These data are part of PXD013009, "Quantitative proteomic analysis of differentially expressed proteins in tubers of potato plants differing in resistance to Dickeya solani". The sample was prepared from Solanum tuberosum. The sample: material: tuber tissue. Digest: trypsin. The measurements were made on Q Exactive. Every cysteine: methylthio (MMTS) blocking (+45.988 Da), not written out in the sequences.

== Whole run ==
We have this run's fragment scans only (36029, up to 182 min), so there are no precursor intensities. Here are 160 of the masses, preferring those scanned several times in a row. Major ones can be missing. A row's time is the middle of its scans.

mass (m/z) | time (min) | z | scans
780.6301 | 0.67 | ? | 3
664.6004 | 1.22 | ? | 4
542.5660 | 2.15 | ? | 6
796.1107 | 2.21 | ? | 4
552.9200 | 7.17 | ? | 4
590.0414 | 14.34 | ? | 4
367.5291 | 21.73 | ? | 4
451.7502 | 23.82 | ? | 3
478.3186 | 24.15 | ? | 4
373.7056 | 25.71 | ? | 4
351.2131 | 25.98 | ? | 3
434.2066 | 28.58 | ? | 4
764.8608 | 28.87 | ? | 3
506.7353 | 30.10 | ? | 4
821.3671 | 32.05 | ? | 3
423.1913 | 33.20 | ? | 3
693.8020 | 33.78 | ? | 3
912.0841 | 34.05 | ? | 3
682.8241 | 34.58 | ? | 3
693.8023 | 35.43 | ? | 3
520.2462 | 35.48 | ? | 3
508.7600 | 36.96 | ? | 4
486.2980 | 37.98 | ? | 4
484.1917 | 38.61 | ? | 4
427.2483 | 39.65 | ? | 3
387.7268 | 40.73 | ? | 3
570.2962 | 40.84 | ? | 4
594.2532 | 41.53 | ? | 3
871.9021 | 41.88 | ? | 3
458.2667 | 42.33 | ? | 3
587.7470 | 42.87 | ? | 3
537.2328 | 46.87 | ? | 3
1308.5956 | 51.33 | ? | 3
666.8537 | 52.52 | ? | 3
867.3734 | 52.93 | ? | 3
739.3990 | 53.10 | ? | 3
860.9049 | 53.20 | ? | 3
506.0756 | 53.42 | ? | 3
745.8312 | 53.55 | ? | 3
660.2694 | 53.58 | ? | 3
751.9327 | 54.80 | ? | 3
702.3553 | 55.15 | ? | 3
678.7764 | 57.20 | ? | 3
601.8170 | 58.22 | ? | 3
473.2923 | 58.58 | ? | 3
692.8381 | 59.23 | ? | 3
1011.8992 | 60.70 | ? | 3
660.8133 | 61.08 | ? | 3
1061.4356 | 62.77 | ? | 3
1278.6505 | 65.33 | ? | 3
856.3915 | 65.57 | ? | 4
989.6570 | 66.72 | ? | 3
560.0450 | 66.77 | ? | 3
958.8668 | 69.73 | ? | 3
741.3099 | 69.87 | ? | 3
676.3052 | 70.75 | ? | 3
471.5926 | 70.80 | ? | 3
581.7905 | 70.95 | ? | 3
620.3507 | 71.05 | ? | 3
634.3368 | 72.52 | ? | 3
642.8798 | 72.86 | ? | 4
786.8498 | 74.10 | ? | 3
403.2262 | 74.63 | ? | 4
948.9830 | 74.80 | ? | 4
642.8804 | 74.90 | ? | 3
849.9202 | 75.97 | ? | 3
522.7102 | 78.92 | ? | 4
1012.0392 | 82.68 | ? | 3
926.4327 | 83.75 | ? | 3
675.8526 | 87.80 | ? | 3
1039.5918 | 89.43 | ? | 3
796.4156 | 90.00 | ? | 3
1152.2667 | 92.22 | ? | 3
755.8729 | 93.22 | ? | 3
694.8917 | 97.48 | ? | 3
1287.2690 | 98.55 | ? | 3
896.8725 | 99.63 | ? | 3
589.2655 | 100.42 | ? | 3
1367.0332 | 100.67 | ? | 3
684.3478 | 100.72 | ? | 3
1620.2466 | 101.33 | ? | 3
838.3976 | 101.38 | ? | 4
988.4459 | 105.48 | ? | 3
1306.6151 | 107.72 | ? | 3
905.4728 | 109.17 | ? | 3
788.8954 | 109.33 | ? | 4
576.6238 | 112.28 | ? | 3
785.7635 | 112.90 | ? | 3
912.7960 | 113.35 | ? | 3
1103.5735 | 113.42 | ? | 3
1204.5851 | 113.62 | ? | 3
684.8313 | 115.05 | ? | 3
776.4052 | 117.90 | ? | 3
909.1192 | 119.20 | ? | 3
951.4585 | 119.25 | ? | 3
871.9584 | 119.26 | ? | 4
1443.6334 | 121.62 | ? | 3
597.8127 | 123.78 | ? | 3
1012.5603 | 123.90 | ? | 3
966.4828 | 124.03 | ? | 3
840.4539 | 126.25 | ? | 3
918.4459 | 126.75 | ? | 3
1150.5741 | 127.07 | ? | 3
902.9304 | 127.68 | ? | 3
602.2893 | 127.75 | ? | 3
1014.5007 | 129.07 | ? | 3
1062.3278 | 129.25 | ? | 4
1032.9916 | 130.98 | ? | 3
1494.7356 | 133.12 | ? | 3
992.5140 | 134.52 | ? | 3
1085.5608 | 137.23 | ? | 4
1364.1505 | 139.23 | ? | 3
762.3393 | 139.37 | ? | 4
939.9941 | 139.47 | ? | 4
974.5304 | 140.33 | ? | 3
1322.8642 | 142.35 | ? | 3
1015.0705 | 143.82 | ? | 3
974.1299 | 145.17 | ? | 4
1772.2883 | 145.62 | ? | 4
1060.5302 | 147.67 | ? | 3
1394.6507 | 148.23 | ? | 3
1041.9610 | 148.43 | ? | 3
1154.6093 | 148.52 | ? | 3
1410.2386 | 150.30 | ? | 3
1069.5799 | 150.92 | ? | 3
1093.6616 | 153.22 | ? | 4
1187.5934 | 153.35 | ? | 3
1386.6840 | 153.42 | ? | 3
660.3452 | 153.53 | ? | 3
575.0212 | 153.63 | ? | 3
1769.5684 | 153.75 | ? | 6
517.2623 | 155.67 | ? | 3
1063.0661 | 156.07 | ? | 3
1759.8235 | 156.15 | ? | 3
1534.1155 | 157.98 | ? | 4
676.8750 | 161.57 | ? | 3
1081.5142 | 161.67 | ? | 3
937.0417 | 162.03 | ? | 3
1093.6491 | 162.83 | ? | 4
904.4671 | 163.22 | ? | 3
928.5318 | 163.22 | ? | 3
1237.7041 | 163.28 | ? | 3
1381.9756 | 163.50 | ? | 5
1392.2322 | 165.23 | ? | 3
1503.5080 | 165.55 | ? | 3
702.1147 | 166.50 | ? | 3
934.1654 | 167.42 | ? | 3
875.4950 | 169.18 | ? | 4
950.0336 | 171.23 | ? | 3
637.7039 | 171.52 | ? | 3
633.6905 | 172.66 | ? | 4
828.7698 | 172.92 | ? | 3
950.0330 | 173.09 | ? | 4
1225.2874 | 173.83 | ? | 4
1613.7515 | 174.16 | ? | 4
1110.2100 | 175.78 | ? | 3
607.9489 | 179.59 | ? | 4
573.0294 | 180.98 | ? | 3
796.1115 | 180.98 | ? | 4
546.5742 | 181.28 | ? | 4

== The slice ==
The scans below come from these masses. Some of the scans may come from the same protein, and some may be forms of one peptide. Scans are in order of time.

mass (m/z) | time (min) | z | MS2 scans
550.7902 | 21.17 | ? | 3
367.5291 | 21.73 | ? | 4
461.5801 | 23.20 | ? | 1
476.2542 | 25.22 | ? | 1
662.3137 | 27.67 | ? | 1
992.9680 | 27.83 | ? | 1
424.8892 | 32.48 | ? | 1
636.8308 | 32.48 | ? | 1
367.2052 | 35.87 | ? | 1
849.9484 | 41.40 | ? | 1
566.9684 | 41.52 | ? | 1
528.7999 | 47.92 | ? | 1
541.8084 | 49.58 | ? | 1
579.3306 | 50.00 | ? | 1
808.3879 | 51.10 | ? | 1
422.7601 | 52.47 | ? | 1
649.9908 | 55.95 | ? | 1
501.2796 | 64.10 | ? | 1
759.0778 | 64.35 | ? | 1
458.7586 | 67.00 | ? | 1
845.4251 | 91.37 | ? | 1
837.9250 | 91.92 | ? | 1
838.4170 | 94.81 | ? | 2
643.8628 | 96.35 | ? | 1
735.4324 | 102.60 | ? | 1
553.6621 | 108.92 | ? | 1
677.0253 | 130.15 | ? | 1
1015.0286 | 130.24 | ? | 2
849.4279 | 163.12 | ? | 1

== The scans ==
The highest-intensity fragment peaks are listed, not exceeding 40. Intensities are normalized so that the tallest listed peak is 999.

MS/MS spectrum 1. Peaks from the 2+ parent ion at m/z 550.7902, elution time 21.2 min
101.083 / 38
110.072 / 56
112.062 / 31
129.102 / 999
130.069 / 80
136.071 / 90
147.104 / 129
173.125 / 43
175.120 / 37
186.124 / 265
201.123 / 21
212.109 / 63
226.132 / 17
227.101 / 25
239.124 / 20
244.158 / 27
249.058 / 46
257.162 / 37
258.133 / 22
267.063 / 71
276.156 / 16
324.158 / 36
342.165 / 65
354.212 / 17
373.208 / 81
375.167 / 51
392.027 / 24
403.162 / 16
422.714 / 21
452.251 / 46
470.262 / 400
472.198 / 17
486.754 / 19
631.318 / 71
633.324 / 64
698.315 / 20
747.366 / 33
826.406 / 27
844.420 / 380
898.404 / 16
Best hit: AGKPNYPPEK
Probability correct: 0.99
Source protein: Alpha-glucan water dikinase, chloroplastic (R1, Q9AWA5)
What each peak is:
  129.102 y1-H2O
  257.162 b3
  276.156 y2
  324.158 int(PPE)
  354.212 b4
  373.208 y3
  375.167 int(PNY)
  422.714 y7^2
  452.251 y4-H2O
  470.262 y4
  631.318 b6
  633.324 y5
  698.315 int(PNYPPE)
  747.366 y6
  826.406 y7-H2O
  844.420 y7

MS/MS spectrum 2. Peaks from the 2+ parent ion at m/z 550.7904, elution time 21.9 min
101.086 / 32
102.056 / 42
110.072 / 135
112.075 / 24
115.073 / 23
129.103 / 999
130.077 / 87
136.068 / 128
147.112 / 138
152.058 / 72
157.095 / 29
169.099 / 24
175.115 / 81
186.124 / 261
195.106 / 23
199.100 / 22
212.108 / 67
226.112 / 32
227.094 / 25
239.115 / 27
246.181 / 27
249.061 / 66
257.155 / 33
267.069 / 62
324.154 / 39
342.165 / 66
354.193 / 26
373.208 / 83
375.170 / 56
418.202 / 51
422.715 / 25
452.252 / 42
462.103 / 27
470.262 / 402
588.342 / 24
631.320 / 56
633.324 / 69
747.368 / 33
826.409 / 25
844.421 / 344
Same precursor as scan 1. Shared peaks include scan 1's b6, y3, y4, y5, y6, y7 and y7^2.
Best hit: AGKPNYPPEK
Probability correct: 0.99
Source protein: Alpha-glucan water dikinase, chloroplastic (R1, Q9AWA5)
What each peak is:
  102.056 E immonium
  129.103 y1-H2O
  147.112 y1
  324.154 int(PPE)
  373.208 y3
  422.715 y7^2
  452.252 y4-H2O
  470.262 y4
  631.320 b6
  633.324 y5
  747.368 y6
  826.409 y7-H2O
  844.421 y7

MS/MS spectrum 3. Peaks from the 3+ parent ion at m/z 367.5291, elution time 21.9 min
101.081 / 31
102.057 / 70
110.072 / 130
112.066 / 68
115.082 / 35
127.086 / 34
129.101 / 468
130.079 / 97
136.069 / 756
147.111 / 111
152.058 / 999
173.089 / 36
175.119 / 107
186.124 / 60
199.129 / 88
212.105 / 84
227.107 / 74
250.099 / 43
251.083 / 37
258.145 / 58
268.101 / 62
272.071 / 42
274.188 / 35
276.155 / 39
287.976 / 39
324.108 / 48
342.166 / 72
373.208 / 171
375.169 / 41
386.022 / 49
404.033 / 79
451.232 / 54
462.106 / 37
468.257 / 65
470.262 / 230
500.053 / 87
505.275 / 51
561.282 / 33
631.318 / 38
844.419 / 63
The same neutral mass as scan 1, at another charge. The peaks in common include that scan's b6, y2, y3, y4 and y7.
Best hit: AGKPNYPPEK
Probability correct: 0.99
Source protein: Alpha-glucan water dikinase, chloroplastic (R1, Q9AWA5)
What each peak is:
  129.101 y1-H2O
  147.111 y1
  258.145 y2-H2O
  276.155 y2
  373.208 y3
  451.232 b5-NH3
  468.257 b5
  470.262 y4
  631.318 b6
  844.419 y7

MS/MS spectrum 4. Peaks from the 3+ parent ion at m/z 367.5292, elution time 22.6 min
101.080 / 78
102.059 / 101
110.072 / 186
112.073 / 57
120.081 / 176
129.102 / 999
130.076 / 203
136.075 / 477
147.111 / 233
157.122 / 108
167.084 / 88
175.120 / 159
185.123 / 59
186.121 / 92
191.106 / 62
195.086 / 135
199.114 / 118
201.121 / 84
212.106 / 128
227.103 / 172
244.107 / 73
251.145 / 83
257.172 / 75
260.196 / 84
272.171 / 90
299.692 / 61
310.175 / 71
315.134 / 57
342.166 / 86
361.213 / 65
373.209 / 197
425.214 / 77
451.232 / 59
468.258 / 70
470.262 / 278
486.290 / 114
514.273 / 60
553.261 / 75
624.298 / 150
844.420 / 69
The same neutral mass as scan 1, in a different charge state. Recurring here: scan 1's y3, y4 and y7.
Best hit: AGKPNYPPEK
Probability correct: 0.99
Source protein: Alpha-glucan water dikinase, chloroplastic (R1, Q9AWA5)
What each peak is:
  129.102 y1-H2O
  136.075 Y immonium
  147.111 y1
  373.209 y3
  451.232 b5-NH3
  468.258 b5
  470.262 y4
  844.420 y7

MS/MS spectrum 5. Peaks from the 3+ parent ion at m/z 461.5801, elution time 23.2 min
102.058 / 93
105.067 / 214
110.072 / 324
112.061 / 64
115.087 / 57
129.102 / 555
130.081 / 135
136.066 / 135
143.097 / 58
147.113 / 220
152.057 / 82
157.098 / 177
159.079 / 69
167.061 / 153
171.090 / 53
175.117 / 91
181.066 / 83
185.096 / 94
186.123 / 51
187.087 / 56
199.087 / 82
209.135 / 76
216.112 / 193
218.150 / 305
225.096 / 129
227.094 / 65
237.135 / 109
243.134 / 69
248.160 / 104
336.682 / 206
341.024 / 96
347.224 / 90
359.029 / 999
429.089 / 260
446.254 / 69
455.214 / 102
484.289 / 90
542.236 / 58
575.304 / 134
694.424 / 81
Best hit: SQSKEEPLHVTK
Probability correct: 0.90
Source protein: Alpha-glucan water dikinase, chloroplastic (R1, Q9AWA5)
What each peak is:
  110.072 H immonium
  129.102 y1-H2O
  147.113 y1
  248.160 y2
  484.289 y4
  694.424 y6

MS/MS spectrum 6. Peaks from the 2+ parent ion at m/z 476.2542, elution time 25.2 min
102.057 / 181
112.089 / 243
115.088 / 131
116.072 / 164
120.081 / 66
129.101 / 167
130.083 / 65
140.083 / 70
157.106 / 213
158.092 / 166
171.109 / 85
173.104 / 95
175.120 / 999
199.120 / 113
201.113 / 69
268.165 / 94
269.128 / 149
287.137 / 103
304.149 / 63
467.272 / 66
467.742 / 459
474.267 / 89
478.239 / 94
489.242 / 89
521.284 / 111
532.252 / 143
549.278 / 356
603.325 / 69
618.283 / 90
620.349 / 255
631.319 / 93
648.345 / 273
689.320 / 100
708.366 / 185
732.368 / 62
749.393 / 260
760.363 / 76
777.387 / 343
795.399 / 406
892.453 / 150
Best hit: RSSFAVER
Probability correct: 0.99
Source protein: Alpha-glucan water dikinase, chloroplastic (R1, Q9AWA5)
What each peak is:
  120.081 F immonium
  158.092 y1-NH3
  175.120 y1
  287.137 y2-NH3
  467.742 precursor-NH3^2
  474.267 y4
  478.239 b4
  521.284 a5
  532.252 b5-NH3
  549.278 b5
  603.325 y5-H2O
  620.349 a6
  631.319 b6-NH3
  648.345 b6
  708.366 y6
  749.393 a7
  760.363 b7-NH3
  777.387 b7
  795.399 y7

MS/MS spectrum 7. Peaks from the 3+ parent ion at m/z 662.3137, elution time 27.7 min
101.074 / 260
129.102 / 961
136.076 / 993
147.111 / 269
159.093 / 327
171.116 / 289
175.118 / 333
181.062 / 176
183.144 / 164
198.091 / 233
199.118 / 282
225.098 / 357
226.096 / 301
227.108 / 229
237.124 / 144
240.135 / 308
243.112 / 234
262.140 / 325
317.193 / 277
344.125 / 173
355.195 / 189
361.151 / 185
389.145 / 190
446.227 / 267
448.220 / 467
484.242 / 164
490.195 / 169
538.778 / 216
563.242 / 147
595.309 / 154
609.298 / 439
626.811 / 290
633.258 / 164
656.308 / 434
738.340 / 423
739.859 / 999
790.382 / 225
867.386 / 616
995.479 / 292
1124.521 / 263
Best hit: QNYTPEKEKEEYEAAR
Probability correct: 0.99
Source protein: a variant or close relative of Alpha-glucan water dikinase, chloroplastic (R1, Q9AWA5)
What each peak is:
  136.076 Y immonium
  175.118 y1
  225.098 b2-H2O
  317.193 y3
  355.195 int(PEK)
  389.145 b3-NH3
  484.242 int(PEKE)
  490.195 b4-NH3
  609.298 y5
  626.811 y10^2
  656.308 precursor-H2O^3
  738.340 y6
  739.859 y12^2
  790.382 y13^2
  867.386 y7
  995.479 y8
  1124.521 y9

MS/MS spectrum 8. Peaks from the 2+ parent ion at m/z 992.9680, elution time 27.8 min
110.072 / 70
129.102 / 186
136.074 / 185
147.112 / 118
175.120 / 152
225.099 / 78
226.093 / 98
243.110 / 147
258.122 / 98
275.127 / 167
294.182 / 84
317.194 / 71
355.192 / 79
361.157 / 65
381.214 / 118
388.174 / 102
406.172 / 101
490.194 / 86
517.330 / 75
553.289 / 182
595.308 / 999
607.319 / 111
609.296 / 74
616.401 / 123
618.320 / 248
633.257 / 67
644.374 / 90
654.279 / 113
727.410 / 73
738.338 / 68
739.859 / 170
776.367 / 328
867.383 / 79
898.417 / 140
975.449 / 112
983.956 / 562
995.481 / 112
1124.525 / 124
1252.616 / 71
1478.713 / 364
The same neutral mass as scan 7, at another charge and at about the same time. Shared peaks include that scan's y1, y3, y5, y6, y7, y8, y9 and y12^2.
Best hit: QNYTPEKEKEEYEAAR
Probability correct: 0.99
Source protein: a variant or close relative of Alpha-glucan water dikinase, chloroplastic (R1, Q9AWA5)
What each peak is:
  136.074 Y immonium
  175.120 y1
  225.099 b2-H2O
  243.110 b2
  317.194 y3
  406.172 b3
  490.194 b4-NH3
  609.296 y5
  738.338 y6
  739.859 y12^2
  867.383 y7
  983.956 precursor-H2O^2
  995.481 y8
  1124.525 y9
  1252.616 y10
  1478.713 y12

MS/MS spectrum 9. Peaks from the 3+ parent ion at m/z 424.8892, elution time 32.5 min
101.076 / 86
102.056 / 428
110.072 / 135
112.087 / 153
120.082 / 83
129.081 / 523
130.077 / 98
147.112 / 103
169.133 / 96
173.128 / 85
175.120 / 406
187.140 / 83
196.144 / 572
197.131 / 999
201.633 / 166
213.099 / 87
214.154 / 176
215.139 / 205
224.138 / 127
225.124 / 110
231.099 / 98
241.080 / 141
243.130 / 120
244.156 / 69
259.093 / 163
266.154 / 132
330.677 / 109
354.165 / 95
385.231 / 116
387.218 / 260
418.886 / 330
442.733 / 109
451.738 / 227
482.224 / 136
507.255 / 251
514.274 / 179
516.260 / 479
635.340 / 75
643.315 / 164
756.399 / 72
Best hit: QIEELEEARR
Probability correct: 0.99
Source protein: Alpha-glucan water dikinase, chloroplastic (R1, Q9AWA5)
What each peak is:
  102.056 E immonium
  112.087 R-NH3 immonium
  175.120 y1
  201.633 y3^2
  214.154 a2
  224.138 b2-H2O
  225.124 b2-NH3
  231.099 int(EE-CO)
  259.093 int(EE)
  266.154 y4^2
  330.677 y5^2
  354.165 b3-NH3
  385.231 y3-NH3
  387.218 y6^2
  418.886 precursor-H2O^3
  442.733 y7-H2O^2
  451.738 y7^2
  482.224 b4-H2O
  507.255 y8-H2O^2
  514.274 y4-NH3
  516.260 y8^2
  643.315 y5-NH3
  756.399 y6-NH3

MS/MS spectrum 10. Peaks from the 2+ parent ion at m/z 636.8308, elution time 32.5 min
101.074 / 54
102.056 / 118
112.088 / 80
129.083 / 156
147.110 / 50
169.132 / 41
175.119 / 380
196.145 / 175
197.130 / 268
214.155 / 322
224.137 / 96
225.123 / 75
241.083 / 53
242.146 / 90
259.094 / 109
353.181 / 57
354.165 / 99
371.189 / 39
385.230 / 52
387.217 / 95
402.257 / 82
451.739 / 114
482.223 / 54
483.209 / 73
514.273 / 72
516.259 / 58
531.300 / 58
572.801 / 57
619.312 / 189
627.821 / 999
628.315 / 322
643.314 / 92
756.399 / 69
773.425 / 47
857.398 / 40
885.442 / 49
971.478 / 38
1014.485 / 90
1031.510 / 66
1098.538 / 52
Same neutral mass as scan 9, in a different charge state and at about the same time. Shared peaks include that scan's y1, y6^2, y7^2 and y8^2.
Best hit: QIEELEEARR
Probability correct: 0.99
Source protein: Alpha-glucan water dikinase, chloroplastic (R1, Q9AWA5)
What each peak is:
  102.056 E immonium
  112.088 R-NH3 immonium
  175.119 y1
  214.155 a2
  224.137 b2-H2O
  225.123 b2-NH3
  241.083 int(EE-H2O)
  259.094 int(EE)
  353.181 b3-H2O
  354.165 b3-NH3
  371.189 b3
  385.230 y3-NH3
  387.217 y6^2
  402.257 y3
  451.739 y7^2
  482.223 b4-H2O
  483.209 b4-NH3
  514.273 y4-NH3
  516.259 y8^2
  531.300 y4
  572.801 y9^2
  627.821 precursor-H2O^2
  628.315 precursor-NH3^2
  643.314 y5-NH3
  756.399 y6-NH3
  773.425 y6
  885.442 y7-NH3
  1014.485 y8-NH3
  1031.510 y8
  1098.538 b9

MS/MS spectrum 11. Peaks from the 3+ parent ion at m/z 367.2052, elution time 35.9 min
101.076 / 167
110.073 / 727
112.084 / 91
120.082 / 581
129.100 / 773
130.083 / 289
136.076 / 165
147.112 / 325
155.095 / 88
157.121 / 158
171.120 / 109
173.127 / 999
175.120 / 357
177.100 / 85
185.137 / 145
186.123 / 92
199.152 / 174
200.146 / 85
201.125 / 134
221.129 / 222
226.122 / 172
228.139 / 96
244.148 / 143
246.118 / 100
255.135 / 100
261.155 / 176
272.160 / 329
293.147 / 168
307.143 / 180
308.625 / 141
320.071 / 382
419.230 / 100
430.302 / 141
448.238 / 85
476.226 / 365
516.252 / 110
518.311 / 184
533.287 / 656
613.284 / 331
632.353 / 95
Best hit: RDFGHLINK
Probability correct: 0.98
Source protein: Alpha-glucan water dikinase, chloroplastic (R1, Q9AWA5)
What each peak is:
  110.073 H immonium
  120.082 F immonium
  147.112 y1
  261.155 y2
  307.143 b5^2
  476.226 b4
  613.284 b5

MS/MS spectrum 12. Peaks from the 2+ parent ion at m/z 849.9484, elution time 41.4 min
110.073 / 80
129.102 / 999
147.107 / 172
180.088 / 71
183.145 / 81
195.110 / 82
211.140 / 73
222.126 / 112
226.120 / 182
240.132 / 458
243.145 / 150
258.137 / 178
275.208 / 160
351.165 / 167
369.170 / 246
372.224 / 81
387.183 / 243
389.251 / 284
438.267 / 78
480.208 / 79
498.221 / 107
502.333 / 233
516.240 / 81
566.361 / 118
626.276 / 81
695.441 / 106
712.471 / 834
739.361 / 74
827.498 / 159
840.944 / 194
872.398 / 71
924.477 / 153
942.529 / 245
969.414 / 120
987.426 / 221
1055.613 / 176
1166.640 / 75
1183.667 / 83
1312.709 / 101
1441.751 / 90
Best hit: EKEEQIDDPILNKK
Probability correct: 0.99
Source protein: Alpha-glucan water dikinase, chloroplastic (R1, Q9AWA5)
What each peak is:
  129.102 y1-H2O
  240.132 b2-H2O
  243.145 int(NK)
  275.208 y2
  372.224 y3-NH3
  387.183 b3
  389.251 y3
  498.221 b4-H2O
  502.333 y4
  626.276 b5-H2O
  695.441 y6-NH3
  712.471 y6
  739.361 b6-H2O
  827.498 y7
  840.944 precursor-H2O^2
  872.398 b7
  942.529 y8
  969.414 b8-H2O
  987.426 b8
  1055.613 y9
  1166.640 y10-NH3
  1183.667 y10
  1312.709 y11
  1441.751 y12

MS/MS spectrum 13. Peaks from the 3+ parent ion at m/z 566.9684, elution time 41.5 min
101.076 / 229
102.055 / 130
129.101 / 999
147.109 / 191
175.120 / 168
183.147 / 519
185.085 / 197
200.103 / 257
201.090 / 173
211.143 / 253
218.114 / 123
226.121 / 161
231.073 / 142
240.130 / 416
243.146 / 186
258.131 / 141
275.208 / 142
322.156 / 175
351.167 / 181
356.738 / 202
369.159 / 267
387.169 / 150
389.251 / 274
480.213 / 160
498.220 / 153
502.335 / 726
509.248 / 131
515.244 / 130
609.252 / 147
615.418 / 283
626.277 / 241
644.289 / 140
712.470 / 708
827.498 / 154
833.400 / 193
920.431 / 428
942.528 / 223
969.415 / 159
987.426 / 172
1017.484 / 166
The same neutral mass as scan 12, in a different charge state and at about the same time. The peaks in common include scan 12's b8, y2, y3, y4, y6, y7 and y8.
Best hit: EKEEQIDDPILNKK
Probability correct: 0.99
Source protein: Alpha-glucan water dikinase, chloroplastic (R1, Q9AWA5)
What each peak is:
  102.055 a1
  129.101 y1-H2O
  211.143 int(PI)
  243.146 int(NK)
  275.208 y2
  356.738 y6^2
  389.251 y3
  498.220 b4-H2O
  502.335 y4
  515.244 int(KEEQ)
  615.418 y5
  626.277 b5-H2O
  644.289 b5
  712.470 y6
  827.498 y7
  942.528 y8
  969.415 b8-H2O
  987.426 b8

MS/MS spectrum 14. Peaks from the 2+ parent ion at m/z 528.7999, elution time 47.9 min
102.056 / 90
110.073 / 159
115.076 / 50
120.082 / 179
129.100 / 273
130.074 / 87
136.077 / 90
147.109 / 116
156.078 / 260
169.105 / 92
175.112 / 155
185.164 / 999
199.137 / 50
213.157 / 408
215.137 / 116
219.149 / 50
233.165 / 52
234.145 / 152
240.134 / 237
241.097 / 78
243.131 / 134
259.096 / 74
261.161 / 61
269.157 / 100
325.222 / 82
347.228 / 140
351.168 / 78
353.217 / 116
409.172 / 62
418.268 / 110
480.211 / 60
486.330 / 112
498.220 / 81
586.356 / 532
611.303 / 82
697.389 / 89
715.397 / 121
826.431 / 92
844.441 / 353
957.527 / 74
Best hit: VLEEPAALSK
Probability correct: 0.99
Source protein: a variant or close relative of Alpha-glucan water dikinase, chloroplastic (R1, Q9AWA5)
What each peak is:
  102.056 E immonium
  185.164 a2
  213.157 b2
  234.145 y2
  240.134 int(PAA)
  347.228 y3
  353.217 int(PAAL)
  418.268 y4
  586.356 y6
  697.389 y7-H2O
  715.397 y7
  826.431 y8-H2O
  844.441 y8
  957.527 y9

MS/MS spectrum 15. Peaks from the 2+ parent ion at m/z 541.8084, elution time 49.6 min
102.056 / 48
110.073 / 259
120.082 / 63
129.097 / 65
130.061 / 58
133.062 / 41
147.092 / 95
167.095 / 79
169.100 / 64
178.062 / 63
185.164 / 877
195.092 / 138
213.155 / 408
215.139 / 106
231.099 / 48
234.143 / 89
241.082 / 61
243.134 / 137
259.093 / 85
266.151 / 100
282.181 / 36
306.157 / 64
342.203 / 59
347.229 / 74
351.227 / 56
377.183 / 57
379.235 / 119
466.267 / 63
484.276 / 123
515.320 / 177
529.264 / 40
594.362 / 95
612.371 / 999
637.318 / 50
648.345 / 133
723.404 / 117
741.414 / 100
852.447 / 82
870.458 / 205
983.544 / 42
Best hit: VLEEPPALSK
Probability correct: 0.99
Source protein: Alpha-glucan water dikinase, chloroplastic (R1, Q9AWA5)
What each peak is:
  102.056 E immonium
  185.164 a2
  215.139 int(LE-CO)
  231.099 int(EE-CO)
  234.143 y2
  241.082 int(EE-H2O)
  243.134 int(LE)
  259.093 int(EE)
  266.151 int(PPA)
  282.181 int(PAL)
  342.203 b3
  347.229 y3
  379.235 int(PPAL)
  466.267 int(PPALS)
  515.320 y5
  594.362 y6-H2O
  612.371 y6
  723.404 y7-H2O
  741.414 y7
  852.447 y8-H2O
  870.458 y8
  983.544 y9

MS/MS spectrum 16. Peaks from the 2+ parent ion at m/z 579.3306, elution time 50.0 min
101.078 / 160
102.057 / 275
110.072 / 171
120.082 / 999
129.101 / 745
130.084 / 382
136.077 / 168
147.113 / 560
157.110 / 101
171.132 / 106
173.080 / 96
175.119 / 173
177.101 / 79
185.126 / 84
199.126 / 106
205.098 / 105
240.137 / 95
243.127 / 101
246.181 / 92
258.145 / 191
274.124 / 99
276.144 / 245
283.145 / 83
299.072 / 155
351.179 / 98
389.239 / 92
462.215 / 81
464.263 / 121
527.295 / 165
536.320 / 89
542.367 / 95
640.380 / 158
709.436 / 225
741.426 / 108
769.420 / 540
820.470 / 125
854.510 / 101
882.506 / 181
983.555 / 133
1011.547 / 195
Best hit: RELQLELEK
Probability correct: 0.90
Source protein: Alpha-glucan water dikinase, chloroplastic (R1, Q9AWA5)
What each peak is:
  102.057 E immonium
  129.101 y1-H2O
  130.084 y1-NH3
  147.113 y1
  258.145 y2-H2O
  389.239 y3
  527.295 b4
  640.380 b5
  741.426 a6
  769.420 b6
  854.510 a7
  882.506 b7
  983.555 a8
  1011.547 b8

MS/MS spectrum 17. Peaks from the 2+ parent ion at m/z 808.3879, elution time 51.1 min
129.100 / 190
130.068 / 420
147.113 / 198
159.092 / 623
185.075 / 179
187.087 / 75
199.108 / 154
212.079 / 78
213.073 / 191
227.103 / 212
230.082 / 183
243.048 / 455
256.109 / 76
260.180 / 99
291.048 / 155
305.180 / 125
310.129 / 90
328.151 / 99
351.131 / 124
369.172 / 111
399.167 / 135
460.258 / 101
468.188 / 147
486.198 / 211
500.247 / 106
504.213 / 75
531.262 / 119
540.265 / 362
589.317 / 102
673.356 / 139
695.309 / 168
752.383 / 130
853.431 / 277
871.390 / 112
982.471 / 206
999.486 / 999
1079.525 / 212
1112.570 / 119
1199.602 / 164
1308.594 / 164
Best hit: ETWSLPNDRPDGTK
Probability correct: 0.90
Source protein: Alpha-glucan water dikinase, chloroplastic (R1, Q9AWA5)
What each peak is:
  147.113 y1
  159.092 W immonium
  305.180 y3
  399.167 b3-H2O
  486.198 b4-H2O
  500.247 y9^2
  504.213 b4
  673.356 y6
  695.309 int(PNDRPD)
  999.486 y9
  1112.570 y10
  1199.602 y11

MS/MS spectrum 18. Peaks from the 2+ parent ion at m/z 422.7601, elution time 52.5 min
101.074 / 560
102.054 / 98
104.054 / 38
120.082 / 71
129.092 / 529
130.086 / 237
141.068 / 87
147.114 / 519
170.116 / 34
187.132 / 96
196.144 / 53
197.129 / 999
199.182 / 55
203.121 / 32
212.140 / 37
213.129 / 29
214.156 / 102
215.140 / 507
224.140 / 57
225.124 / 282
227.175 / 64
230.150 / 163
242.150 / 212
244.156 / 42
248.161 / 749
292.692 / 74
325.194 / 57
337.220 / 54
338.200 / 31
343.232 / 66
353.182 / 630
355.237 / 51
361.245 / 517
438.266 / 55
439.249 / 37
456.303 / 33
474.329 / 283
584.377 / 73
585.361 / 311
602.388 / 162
Best hit: ELQILTK
Probability correct: 0.99
Source protein: a variant or close relative of Alpha-glucan water dikinase, chloroplastic (R1, Q9AWA5)
What each peak is:
  102.054 a1
  130.086 y1-NH3
  147.114 y1
  199.182 int(IL-CO)
  214.156 int(LQ-CO)
  215.140 a2
  225.124 b2-H2O
  227.175 int(IL)
  230.150 y2-H2O
  242.150 int(LQ)
  248.161 y2
  292.692 y5-H2O^2
  343.232 y3-H2O
  353.182 b3-H2O
  355.237 int(LQI)
  361.245 y3
  474.329 y4
  584.377 y5-H2O
  585.361 y5-NH3
  602.388 y5

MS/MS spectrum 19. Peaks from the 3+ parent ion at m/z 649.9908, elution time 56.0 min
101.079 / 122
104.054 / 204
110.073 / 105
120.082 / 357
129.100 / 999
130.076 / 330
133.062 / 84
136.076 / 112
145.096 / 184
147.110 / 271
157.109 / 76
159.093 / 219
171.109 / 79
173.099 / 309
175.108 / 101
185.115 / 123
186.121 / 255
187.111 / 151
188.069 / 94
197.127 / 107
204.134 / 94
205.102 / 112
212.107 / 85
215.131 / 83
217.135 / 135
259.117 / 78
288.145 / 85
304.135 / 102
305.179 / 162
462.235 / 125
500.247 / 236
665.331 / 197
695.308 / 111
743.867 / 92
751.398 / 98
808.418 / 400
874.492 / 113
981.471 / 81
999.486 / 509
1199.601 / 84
Against scan 17, this peptide measures about 332.19 Da heavier. The peaks in common include scan 17's y1, y3, y9, y9^2 and y11.
Best hit: FGKETWSLPNDRPDGTK
Probability correct: 0.90
Source protein: Alpha-glucan water dikinase, chloroplastic (R1, Q9AWA5)
What each peak is:
  120.082 F immonium
  147.110 y1
  159.093 W immonium
  305.179 y3
  462.235 b4
  500.247 y9^2
  695.308 int(PNDRPD)
  743.867 y13^2
  981.471 y9-H2O
  999.486 y9
  1199.601 y11

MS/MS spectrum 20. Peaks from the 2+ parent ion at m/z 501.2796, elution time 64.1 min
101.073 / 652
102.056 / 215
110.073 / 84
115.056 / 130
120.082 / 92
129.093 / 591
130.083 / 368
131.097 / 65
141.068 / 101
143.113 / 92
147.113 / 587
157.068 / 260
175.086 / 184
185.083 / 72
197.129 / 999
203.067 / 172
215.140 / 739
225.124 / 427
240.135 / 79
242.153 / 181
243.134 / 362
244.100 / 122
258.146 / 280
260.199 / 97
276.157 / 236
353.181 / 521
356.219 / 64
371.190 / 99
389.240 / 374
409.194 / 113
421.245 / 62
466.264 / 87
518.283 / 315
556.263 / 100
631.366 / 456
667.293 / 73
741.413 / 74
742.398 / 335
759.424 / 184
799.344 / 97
Compared with scan 16, this peptide measures about 156.10 Da lighter. The peaks in common include that scan's y1 and y3. Shifted by that mass: that scan's b4 to 371.190 (b3 here).
Best hit: ELQLELEK
Probability correct: 0.99
Source protein: Alpha-glucan water dikinase, chloroplastic (R1, Q9AWA5)
What each peak is:
  102.056 a1
  147.113 y1
  215.140 a2
  225.124 b2-H2O
  243.134 b2
  258.146 y2-H2O
  276.157 y2
  353.181 b3-H2O
  356.219 int(LEL)
  371.190 b3
  389.240 y3
  466.264 b4-H2O
  518.283 y4
  631.366 y5
  741.413 y6-H2O
  742.398 y6-NH3
  759.424 y6

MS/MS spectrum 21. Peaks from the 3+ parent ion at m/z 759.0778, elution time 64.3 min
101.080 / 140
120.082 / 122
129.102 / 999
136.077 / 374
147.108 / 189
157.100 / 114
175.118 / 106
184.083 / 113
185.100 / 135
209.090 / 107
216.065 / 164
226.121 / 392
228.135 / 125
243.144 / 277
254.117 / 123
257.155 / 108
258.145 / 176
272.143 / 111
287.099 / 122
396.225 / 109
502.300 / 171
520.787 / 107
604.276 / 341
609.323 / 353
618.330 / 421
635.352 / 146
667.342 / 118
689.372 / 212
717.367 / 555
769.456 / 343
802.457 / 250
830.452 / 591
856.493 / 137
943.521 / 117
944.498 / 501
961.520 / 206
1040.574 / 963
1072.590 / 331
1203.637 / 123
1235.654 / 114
Best hit: RDFGQLINKYPSSPAVQVQK
Probability correct: 0.99
Source protein: a variant or close relative of Alpha-glucan water dikinase, chloroplastic (R1, Q9AWA5)
What each peak is:
  120.082 F immonium
  129.102 y1-H2O
  136.077 Y immonium
  228.135 int(IN)
  243.144 int(NK)
  258.145 y2-NH3
  396.225 int(PAVQ)
  502.300 y4
  520.787 y10^2
  609.323 b10-H2O^2
  618.330 b10^2
  689.372 a6
  717.367 b6
  769.456 y7
  802.457 a7
  830.452 b7
  856.493 y8
  943.521 y9
  944.498 b8
  1040.574 y10
  1072.590 b9
  1203.637 y11
  1235.654 b10

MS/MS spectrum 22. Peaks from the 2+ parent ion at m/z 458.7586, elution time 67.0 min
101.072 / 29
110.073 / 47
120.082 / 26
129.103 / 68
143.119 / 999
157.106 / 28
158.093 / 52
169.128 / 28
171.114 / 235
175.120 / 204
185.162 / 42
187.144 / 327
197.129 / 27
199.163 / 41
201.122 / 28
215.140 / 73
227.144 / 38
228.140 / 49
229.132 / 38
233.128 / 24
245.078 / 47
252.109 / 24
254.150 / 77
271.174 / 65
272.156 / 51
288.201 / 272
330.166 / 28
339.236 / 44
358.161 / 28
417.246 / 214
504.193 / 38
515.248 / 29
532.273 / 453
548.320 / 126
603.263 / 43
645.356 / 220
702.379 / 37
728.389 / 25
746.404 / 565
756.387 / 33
Best hit: GITLDELR
Probability correct: 0.99
Source protein: Alpha-glucan water dikinase, chloroplastic (R1, Q9AWA5)
What each peak is:
  143.119 a2
  158.093 y1-NH3
  171.114 b2
  175.120 y1
  187.144 int(IT-CO)
  197.129 int(IT-H2O)
  215.140 int(IT)
  245.078 int(DE)
  254.150 b3-H2O
  271.174 y2-NH3
  272.156 b3
  288.201 y2
  330.166 int(TLD)
  358.161 int(LDE)
  417.246 y3
  515.248 y4-NH3
  532.273 y4
  645.356 y5
  728.389 y6-H2O
  746.404 y6

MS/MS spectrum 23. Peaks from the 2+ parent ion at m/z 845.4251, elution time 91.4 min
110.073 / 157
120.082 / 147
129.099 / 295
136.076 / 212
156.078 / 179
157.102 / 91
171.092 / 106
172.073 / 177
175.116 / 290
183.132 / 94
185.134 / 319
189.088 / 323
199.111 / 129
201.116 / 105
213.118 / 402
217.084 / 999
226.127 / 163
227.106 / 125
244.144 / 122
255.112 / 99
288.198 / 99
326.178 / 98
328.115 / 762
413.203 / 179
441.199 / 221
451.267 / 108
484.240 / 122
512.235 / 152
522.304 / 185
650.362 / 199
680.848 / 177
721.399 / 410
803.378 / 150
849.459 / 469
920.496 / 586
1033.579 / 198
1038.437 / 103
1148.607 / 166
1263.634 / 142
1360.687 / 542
Best hit: SEIPDDLAQAQAYIR
Probability correct: 0.99
Source protein: a variant or close relative of Alpha-glucan water dikinase, chloroplastic (R1, Q9AWA5)
What each peak is:
  136.076 Y immonium
  175.116 y1
  189.088 a2
  217.084 b2
  328.115 int(PDD)
  441.199 int(IPDD)
  451.267 y3
  512.235 int(PDDLA)
  522.304 y4
  650.362 y5
  680.848 y12^2
  721.399 y6
  849.459 y7
  920.496 y8
  1033.579 y9
  1148.607 y10
  1263.634 y11
  1360.687 y12

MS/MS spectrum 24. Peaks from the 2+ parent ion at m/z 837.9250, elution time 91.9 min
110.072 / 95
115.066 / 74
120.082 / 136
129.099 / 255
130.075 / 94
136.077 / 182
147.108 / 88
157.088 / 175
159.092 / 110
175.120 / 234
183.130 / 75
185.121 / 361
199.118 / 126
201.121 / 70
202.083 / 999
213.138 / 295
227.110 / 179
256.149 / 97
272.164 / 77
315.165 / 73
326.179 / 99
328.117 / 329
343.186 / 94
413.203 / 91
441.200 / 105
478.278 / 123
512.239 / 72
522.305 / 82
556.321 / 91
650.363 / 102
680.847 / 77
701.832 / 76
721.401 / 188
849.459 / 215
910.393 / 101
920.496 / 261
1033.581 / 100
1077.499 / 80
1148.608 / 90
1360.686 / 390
Best hit: SNIPDDLAQAQAYIR
Probability correct: 0.99
Source protein: a variant or close relative of Alpha-glucan water dikinase, chloroplastic (R1, Q9AWA5)
What each peak is:
  136.077 Y immonium
  175.120 y1
  202.083 b2
  315.165 b3
  328.117 int(PDD)
  441.200 int(IPDD)
  512.239 int(PDDLA)
  522.305 y4
  650.363 y5
  680.847 y12^2
  721.401 y6
  849.459 y7
  920.496 y8
  1033.581 y9
  1148.608 y10
  1360.686 y12

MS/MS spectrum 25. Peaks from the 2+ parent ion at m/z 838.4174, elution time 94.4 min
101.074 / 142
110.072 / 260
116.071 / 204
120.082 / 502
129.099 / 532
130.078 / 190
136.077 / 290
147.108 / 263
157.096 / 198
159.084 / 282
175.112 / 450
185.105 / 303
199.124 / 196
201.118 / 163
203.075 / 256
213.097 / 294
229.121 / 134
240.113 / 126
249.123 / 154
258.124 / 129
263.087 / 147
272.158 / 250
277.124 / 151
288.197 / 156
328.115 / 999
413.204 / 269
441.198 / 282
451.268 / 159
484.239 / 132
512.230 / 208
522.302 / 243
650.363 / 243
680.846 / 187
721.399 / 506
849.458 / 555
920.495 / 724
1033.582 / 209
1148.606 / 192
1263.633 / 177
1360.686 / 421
Best hit: SDIPDDLAQAQAYIR
Probability correct: 0.99
Source protein: Alpha-glucan water dikinase, chloroplastic (R1, Q9AWA5)
What each peak is:
  136.077 Y immonium
  328.115 int(PDD)
  413.204 b4
  441.198 int(DIPD)
  451.268 y3
  522.302 y4
  650.363 y5
  680.846 y12^2
  721.399 y6
  849.458 y7
  920.495 y8
  1033.582 y9
  1148.606 y10
  1263.633 y11
  1360.686 y12

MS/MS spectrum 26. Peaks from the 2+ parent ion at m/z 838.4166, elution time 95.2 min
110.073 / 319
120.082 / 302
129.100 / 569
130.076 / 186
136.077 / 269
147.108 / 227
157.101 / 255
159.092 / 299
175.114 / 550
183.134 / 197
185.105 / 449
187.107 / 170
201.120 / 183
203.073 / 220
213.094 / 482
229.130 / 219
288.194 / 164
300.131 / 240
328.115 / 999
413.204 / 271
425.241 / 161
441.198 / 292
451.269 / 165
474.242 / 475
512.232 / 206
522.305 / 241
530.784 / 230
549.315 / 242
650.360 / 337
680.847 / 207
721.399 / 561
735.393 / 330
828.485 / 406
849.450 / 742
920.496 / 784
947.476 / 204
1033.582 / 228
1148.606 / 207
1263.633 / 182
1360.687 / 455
Same precursor as scan 25. Recurring here: that scan's y6, y7, y8, y9, y10, y11, y12 and y12^2.
Best hit: SDIPDDLAQAQAYIR
Probability correct: 0.99
Source protein: Alpha-glucan water dikinase, chloroplastic (R1, Q9AWA5)
What each peak is:
  136.077 Y immonium
  328.115 int(PDD)
  413.204 b4
  441.198 int(DIPD)
  451.269 y3
  512.232 int(PDDLA)
  522.305 y4
  650.360 y5
  680.847 y12^2
  721.399 y6
  849.450 y7
  920.496 y8
  1033.582 y9
  1148.606 y10
  1263.633 y11
  1360.687 y12

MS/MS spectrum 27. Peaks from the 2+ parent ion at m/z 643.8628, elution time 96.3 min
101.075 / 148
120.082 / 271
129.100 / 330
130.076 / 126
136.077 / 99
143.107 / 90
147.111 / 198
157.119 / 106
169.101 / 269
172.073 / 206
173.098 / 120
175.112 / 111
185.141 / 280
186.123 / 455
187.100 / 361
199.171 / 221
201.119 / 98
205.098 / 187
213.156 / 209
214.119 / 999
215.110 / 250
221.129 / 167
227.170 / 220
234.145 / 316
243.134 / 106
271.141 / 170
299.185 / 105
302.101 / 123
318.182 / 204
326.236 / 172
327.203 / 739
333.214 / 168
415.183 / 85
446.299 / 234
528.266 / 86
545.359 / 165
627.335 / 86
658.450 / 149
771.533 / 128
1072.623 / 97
Best hit: VDDGELLVLVSK
Probability correct: 0.99
Source protein: a variant or close relative of Alpha-glucan water dikinase, chloroplastic (R1, Q9AWA5)
What each peak is:
  147.111 y1
  234.145 y2
  333.214 y3
  446.299 y4
  545.359 y5
  658.450 y6
  771.533 y7
  1072.623 y10

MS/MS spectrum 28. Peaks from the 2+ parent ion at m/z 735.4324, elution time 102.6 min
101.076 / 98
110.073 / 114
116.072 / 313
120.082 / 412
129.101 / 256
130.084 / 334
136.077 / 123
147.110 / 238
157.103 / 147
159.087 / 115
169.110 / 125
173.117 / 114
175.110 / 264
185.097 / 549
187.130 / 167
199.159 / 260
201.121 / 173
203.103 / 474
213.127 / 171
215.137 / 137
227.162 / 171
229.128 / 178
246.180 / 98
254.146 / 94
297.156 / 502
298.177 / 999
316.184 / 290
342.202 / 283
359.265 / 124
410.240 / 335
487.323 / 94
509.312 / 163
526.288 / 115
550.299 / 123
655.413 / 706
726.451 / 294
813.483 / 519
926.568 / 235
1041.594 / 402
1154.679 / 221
Best hit: TTILDLSAPAQLVK
Probability correct: 0.99
Source protein: a variant or close relative of Alpha-glucan water dikinase, chloroplastic (R1, Q9AWA5)
What each peak is:
  129.101 y1-H2O
  130.084 y1-NH3
  175.110 a2
  203.103 b2
  215.137 int(TI)
  246.180 y2
  297.156 int(PAQ)
  298.177 b3-H2O
  316.184 b3
  342.202 int(ILD)
  359.265 y3
  410.240 int(PAQL)
  487.323 y4
  509.312 int(PAQLV)
  526.288 b5-H2O
  655.413 y6
  726.451 y7
  813.483 y8
  926.568 y9
  1041.594 y10
  1154.679 y11

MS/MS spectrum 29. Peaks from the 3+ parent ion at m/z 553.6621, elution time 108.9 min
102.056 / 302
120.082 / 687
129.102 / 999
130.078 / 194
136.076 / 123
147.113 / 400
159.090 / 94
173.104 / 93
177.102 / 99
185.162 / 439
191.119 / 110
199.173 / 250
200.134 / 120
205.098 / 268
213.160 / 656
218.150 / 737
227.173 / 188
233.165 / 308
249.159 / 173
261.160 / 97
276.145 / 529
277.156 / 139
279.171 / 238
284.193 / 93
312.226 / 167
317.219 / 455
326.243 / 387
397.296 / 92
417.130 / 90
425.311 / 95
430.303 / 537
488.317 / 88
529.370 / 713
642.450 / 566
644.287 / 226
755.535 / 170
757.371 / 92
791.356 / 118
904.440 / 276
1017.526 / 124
Best hit: IFKVDDGELLVLVAK
Probability correct: 0.99
Source protein: Alpha-glucan water dikinase, chloroplastic (R1, Q9AWA5)
What each peak is:
  102.056 E immonium
  120.082 F immonium
  129.102 y1-H2O
  147.113 y1
  213.160 int(LV)
  218.150 y2
  227.173 int(LL)
  233.165 a2
  261.160 b2
  312.226 int(VLV)
  317.219 y3
  326.243 int(LLV)
  425.311 int(LVLV)
  430.303 y4
  488.317 b4
  529.370 y5
  642.450 y6
  755.535 y7
  904.440 b8
  1017.526 b9

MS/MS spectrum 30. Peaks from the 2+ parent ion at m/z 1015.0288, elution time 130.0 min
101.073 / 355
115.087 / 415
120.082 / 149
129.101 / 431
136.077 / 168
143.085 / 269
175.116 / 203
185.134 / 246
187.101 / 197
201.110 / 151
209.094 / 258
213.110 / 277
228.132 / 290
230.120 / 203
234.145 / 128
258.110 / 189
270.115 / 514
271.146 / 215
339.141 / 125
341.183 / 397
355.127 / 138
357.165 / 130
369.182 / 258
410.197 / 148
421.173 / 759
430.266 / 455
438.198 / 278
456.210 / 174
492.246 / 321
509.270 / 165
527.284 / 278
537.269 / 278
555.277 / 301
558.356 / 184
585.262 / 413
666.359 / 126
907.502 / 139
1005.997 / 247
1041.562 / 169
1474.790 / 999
Best hit: GPDVSVPEELVQIQSYLR
Probability correct: 0.90
Source protein: Alpha-glucan water dikinase, chloroplastic (R1, Q9AWA5)
What each peak is:
  136.077 Y immonium
  175.116 y1
  341.183 a4
  369.182 b4
  438.198 b5-H2O
  456.210 b5
  492.246 int(IQSY)
  527.284 a6
  537.269 b6-H2O
  555.277 b6
  666.359 y5
  907.502 y7
  1474.790 y12

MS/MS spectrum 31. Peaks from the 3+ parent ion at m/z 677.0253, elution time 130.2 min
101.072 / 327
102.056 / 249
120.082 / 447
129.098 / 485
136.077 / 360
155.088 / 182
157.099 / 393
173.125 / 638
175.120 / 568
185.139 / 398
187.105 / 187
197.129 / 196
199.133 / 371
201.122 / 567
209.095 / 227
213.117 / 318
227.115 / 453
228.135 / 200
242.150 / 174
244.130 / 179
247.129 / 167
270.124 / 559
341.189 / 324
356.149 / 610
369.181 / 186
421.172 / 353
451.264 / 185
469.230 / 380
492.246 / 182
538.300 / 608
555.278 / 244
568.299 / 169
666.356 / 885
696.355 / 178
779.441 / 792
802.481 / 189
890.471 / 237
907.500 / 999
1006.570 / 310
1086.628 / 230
Same neutral mass as scan 30, in a different charge state and at about the same time. Recurring here: scan 30's b4, b6, y1, y5 and y7.
Best hit: GPDVSVPEELVQIQSYLR
Probability correct: 0.99
Source protein: Alpha-glucan water dikinase, chloroplastic (R1, Q9AWA5)
What each peak is:
  101.072 Q immonium
  102.056 E immonium
  136.077 Y immonium
  175.120 y1
  369.181 b4
  451.264 y3
  469.230 int(PEEL)
  492.246 int(IQSY)
  538.300 y4
  555.278 b6
  568.299 int(PEELV)
  666.356 y5
  696.355 int(PEELVQ)
  779.441 y6
  890.471 y7-NH3
  907.500 y7
  1006.570 y8

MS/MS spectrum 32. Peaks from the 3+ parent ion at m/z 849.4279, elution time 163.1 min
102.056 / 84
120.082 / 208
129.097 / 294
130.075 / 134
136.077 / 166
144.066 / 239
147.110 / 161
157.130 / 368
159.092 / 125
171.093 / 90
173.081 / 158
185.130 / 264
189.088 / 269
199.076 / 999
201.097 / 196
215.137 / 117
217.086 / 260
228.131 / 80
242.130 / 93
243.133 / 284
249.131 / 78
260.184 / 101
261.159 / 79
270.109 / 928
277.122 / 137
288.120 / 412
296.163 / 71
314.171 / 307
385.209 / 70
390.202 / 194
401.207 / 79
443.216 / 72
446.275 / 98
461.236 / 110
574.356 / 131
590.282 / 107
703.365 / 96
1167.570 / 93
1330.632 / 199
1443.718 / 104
Best hit: DTAIEAIEFLIYDEAYDKWIK
Probability correct: 0.90
Source protein: a variant or close relative of Alpha-glucan water dikinase, chloroplastic (R1, Q9AWA5)
What each peak is:
  102.056 E immonium
  120.082 F immonium
  136.077 Y immonium
  159.092 W immonium
  189.088 a2
  270.109 b3-H2O
  288.120 b3
  296.163 int(AIE-H2O)
  314.171 int(AIE)
  385.209 int(AIEA)
  390.202 int(IEF)
  401.207 b4
  443.216 int(EAIE)
  446.275 y3
  1167.570 y9
  1330.632 y10
  1443.718 y11

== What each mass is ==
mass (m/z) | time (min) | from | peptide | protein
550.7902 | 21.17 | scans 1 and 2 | AGKPNYPPEK | R1
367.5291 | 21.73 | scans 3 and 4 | AGKPNYPPEK | R1
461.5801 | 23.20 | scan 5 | SQSKEEPLHVTK | R1
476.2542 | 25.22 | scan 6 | RSSFAVER | R1
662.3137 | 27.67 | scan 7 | QNYTPEKEKEEYEAAR | a variant or close relative of R1
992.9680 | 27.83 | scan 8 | QNYTPEKEKEEYEAAR | a variant or close relative of R1
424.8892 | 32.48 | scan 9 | QIEELEEARR | R1
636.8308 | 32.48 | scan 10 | QIEELEEARR | R1
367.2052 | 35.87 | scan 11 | RDFGHLINK | R1
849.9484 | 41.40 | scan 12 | EKEEQIDDPILNKK | R1
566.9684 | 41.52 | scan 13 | EKEEQIDDPILNKK | R1
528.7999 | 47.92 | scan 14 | VLEEPAALSK | a variant or close relative of R1
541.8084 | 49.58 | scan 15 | VLEEPPALSK | R1
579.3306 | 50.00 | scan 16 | RELQLELEK | R1
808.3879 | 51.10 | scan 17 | ETWSLPNDRPDGTK | R1
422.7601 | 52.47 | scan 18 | ELQILTK | a variant or close relative of R1
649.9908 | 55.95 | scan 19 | FGKETWSLPNDRPDGTK | R1
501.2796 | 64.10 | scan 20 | ELQLELEK | R1
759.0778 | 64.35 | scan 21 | RDFGQLINKYPSSPAVQVQK | a variant or close relative of R1
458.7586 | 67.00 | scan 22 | GITLDELR | R1
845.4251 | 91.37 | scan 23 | SEIPDDLAQAQAYIR | a variant or close relative of R1
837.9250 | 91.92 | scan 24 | SNIPDDLAQAQAYIR | a variant or close relative of R1
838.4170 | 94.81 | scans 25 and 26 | SDIPDDLAQAQAYIR | R1
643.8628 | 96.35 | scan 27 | VDDGELLVLVSK | a variant or close relative of R1
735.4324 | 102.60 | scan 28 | TTILDLSAPAQLVK | a variant or close relative of R1
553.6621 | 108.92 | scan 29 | IFKVDDGELLVLVAK | R1
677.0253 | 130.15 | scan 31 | GPDVSVPEELVQIQSYLR | R1
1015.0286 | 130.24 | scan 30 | GPDVSVPEELVQIQSYLR | R1
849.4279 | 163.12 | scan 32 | DTAIEAIEFLIYDEAYDKWIK | a variant or close relative of R1

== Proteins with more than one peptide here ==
- Scans 1, 2, 3, 4, 5, 6, 7, 8, 9, 10, 11, 12, 13, 14, 15, 16, 17, 18, 19, 20, 21, 22, 23, 24, 25, 26, 27, 28, 29, 30, 31 and 32: 24 peptides of Alpha-glucan water dikinase, chloroplastic (R1, Q9AWA5) or of its close relatives.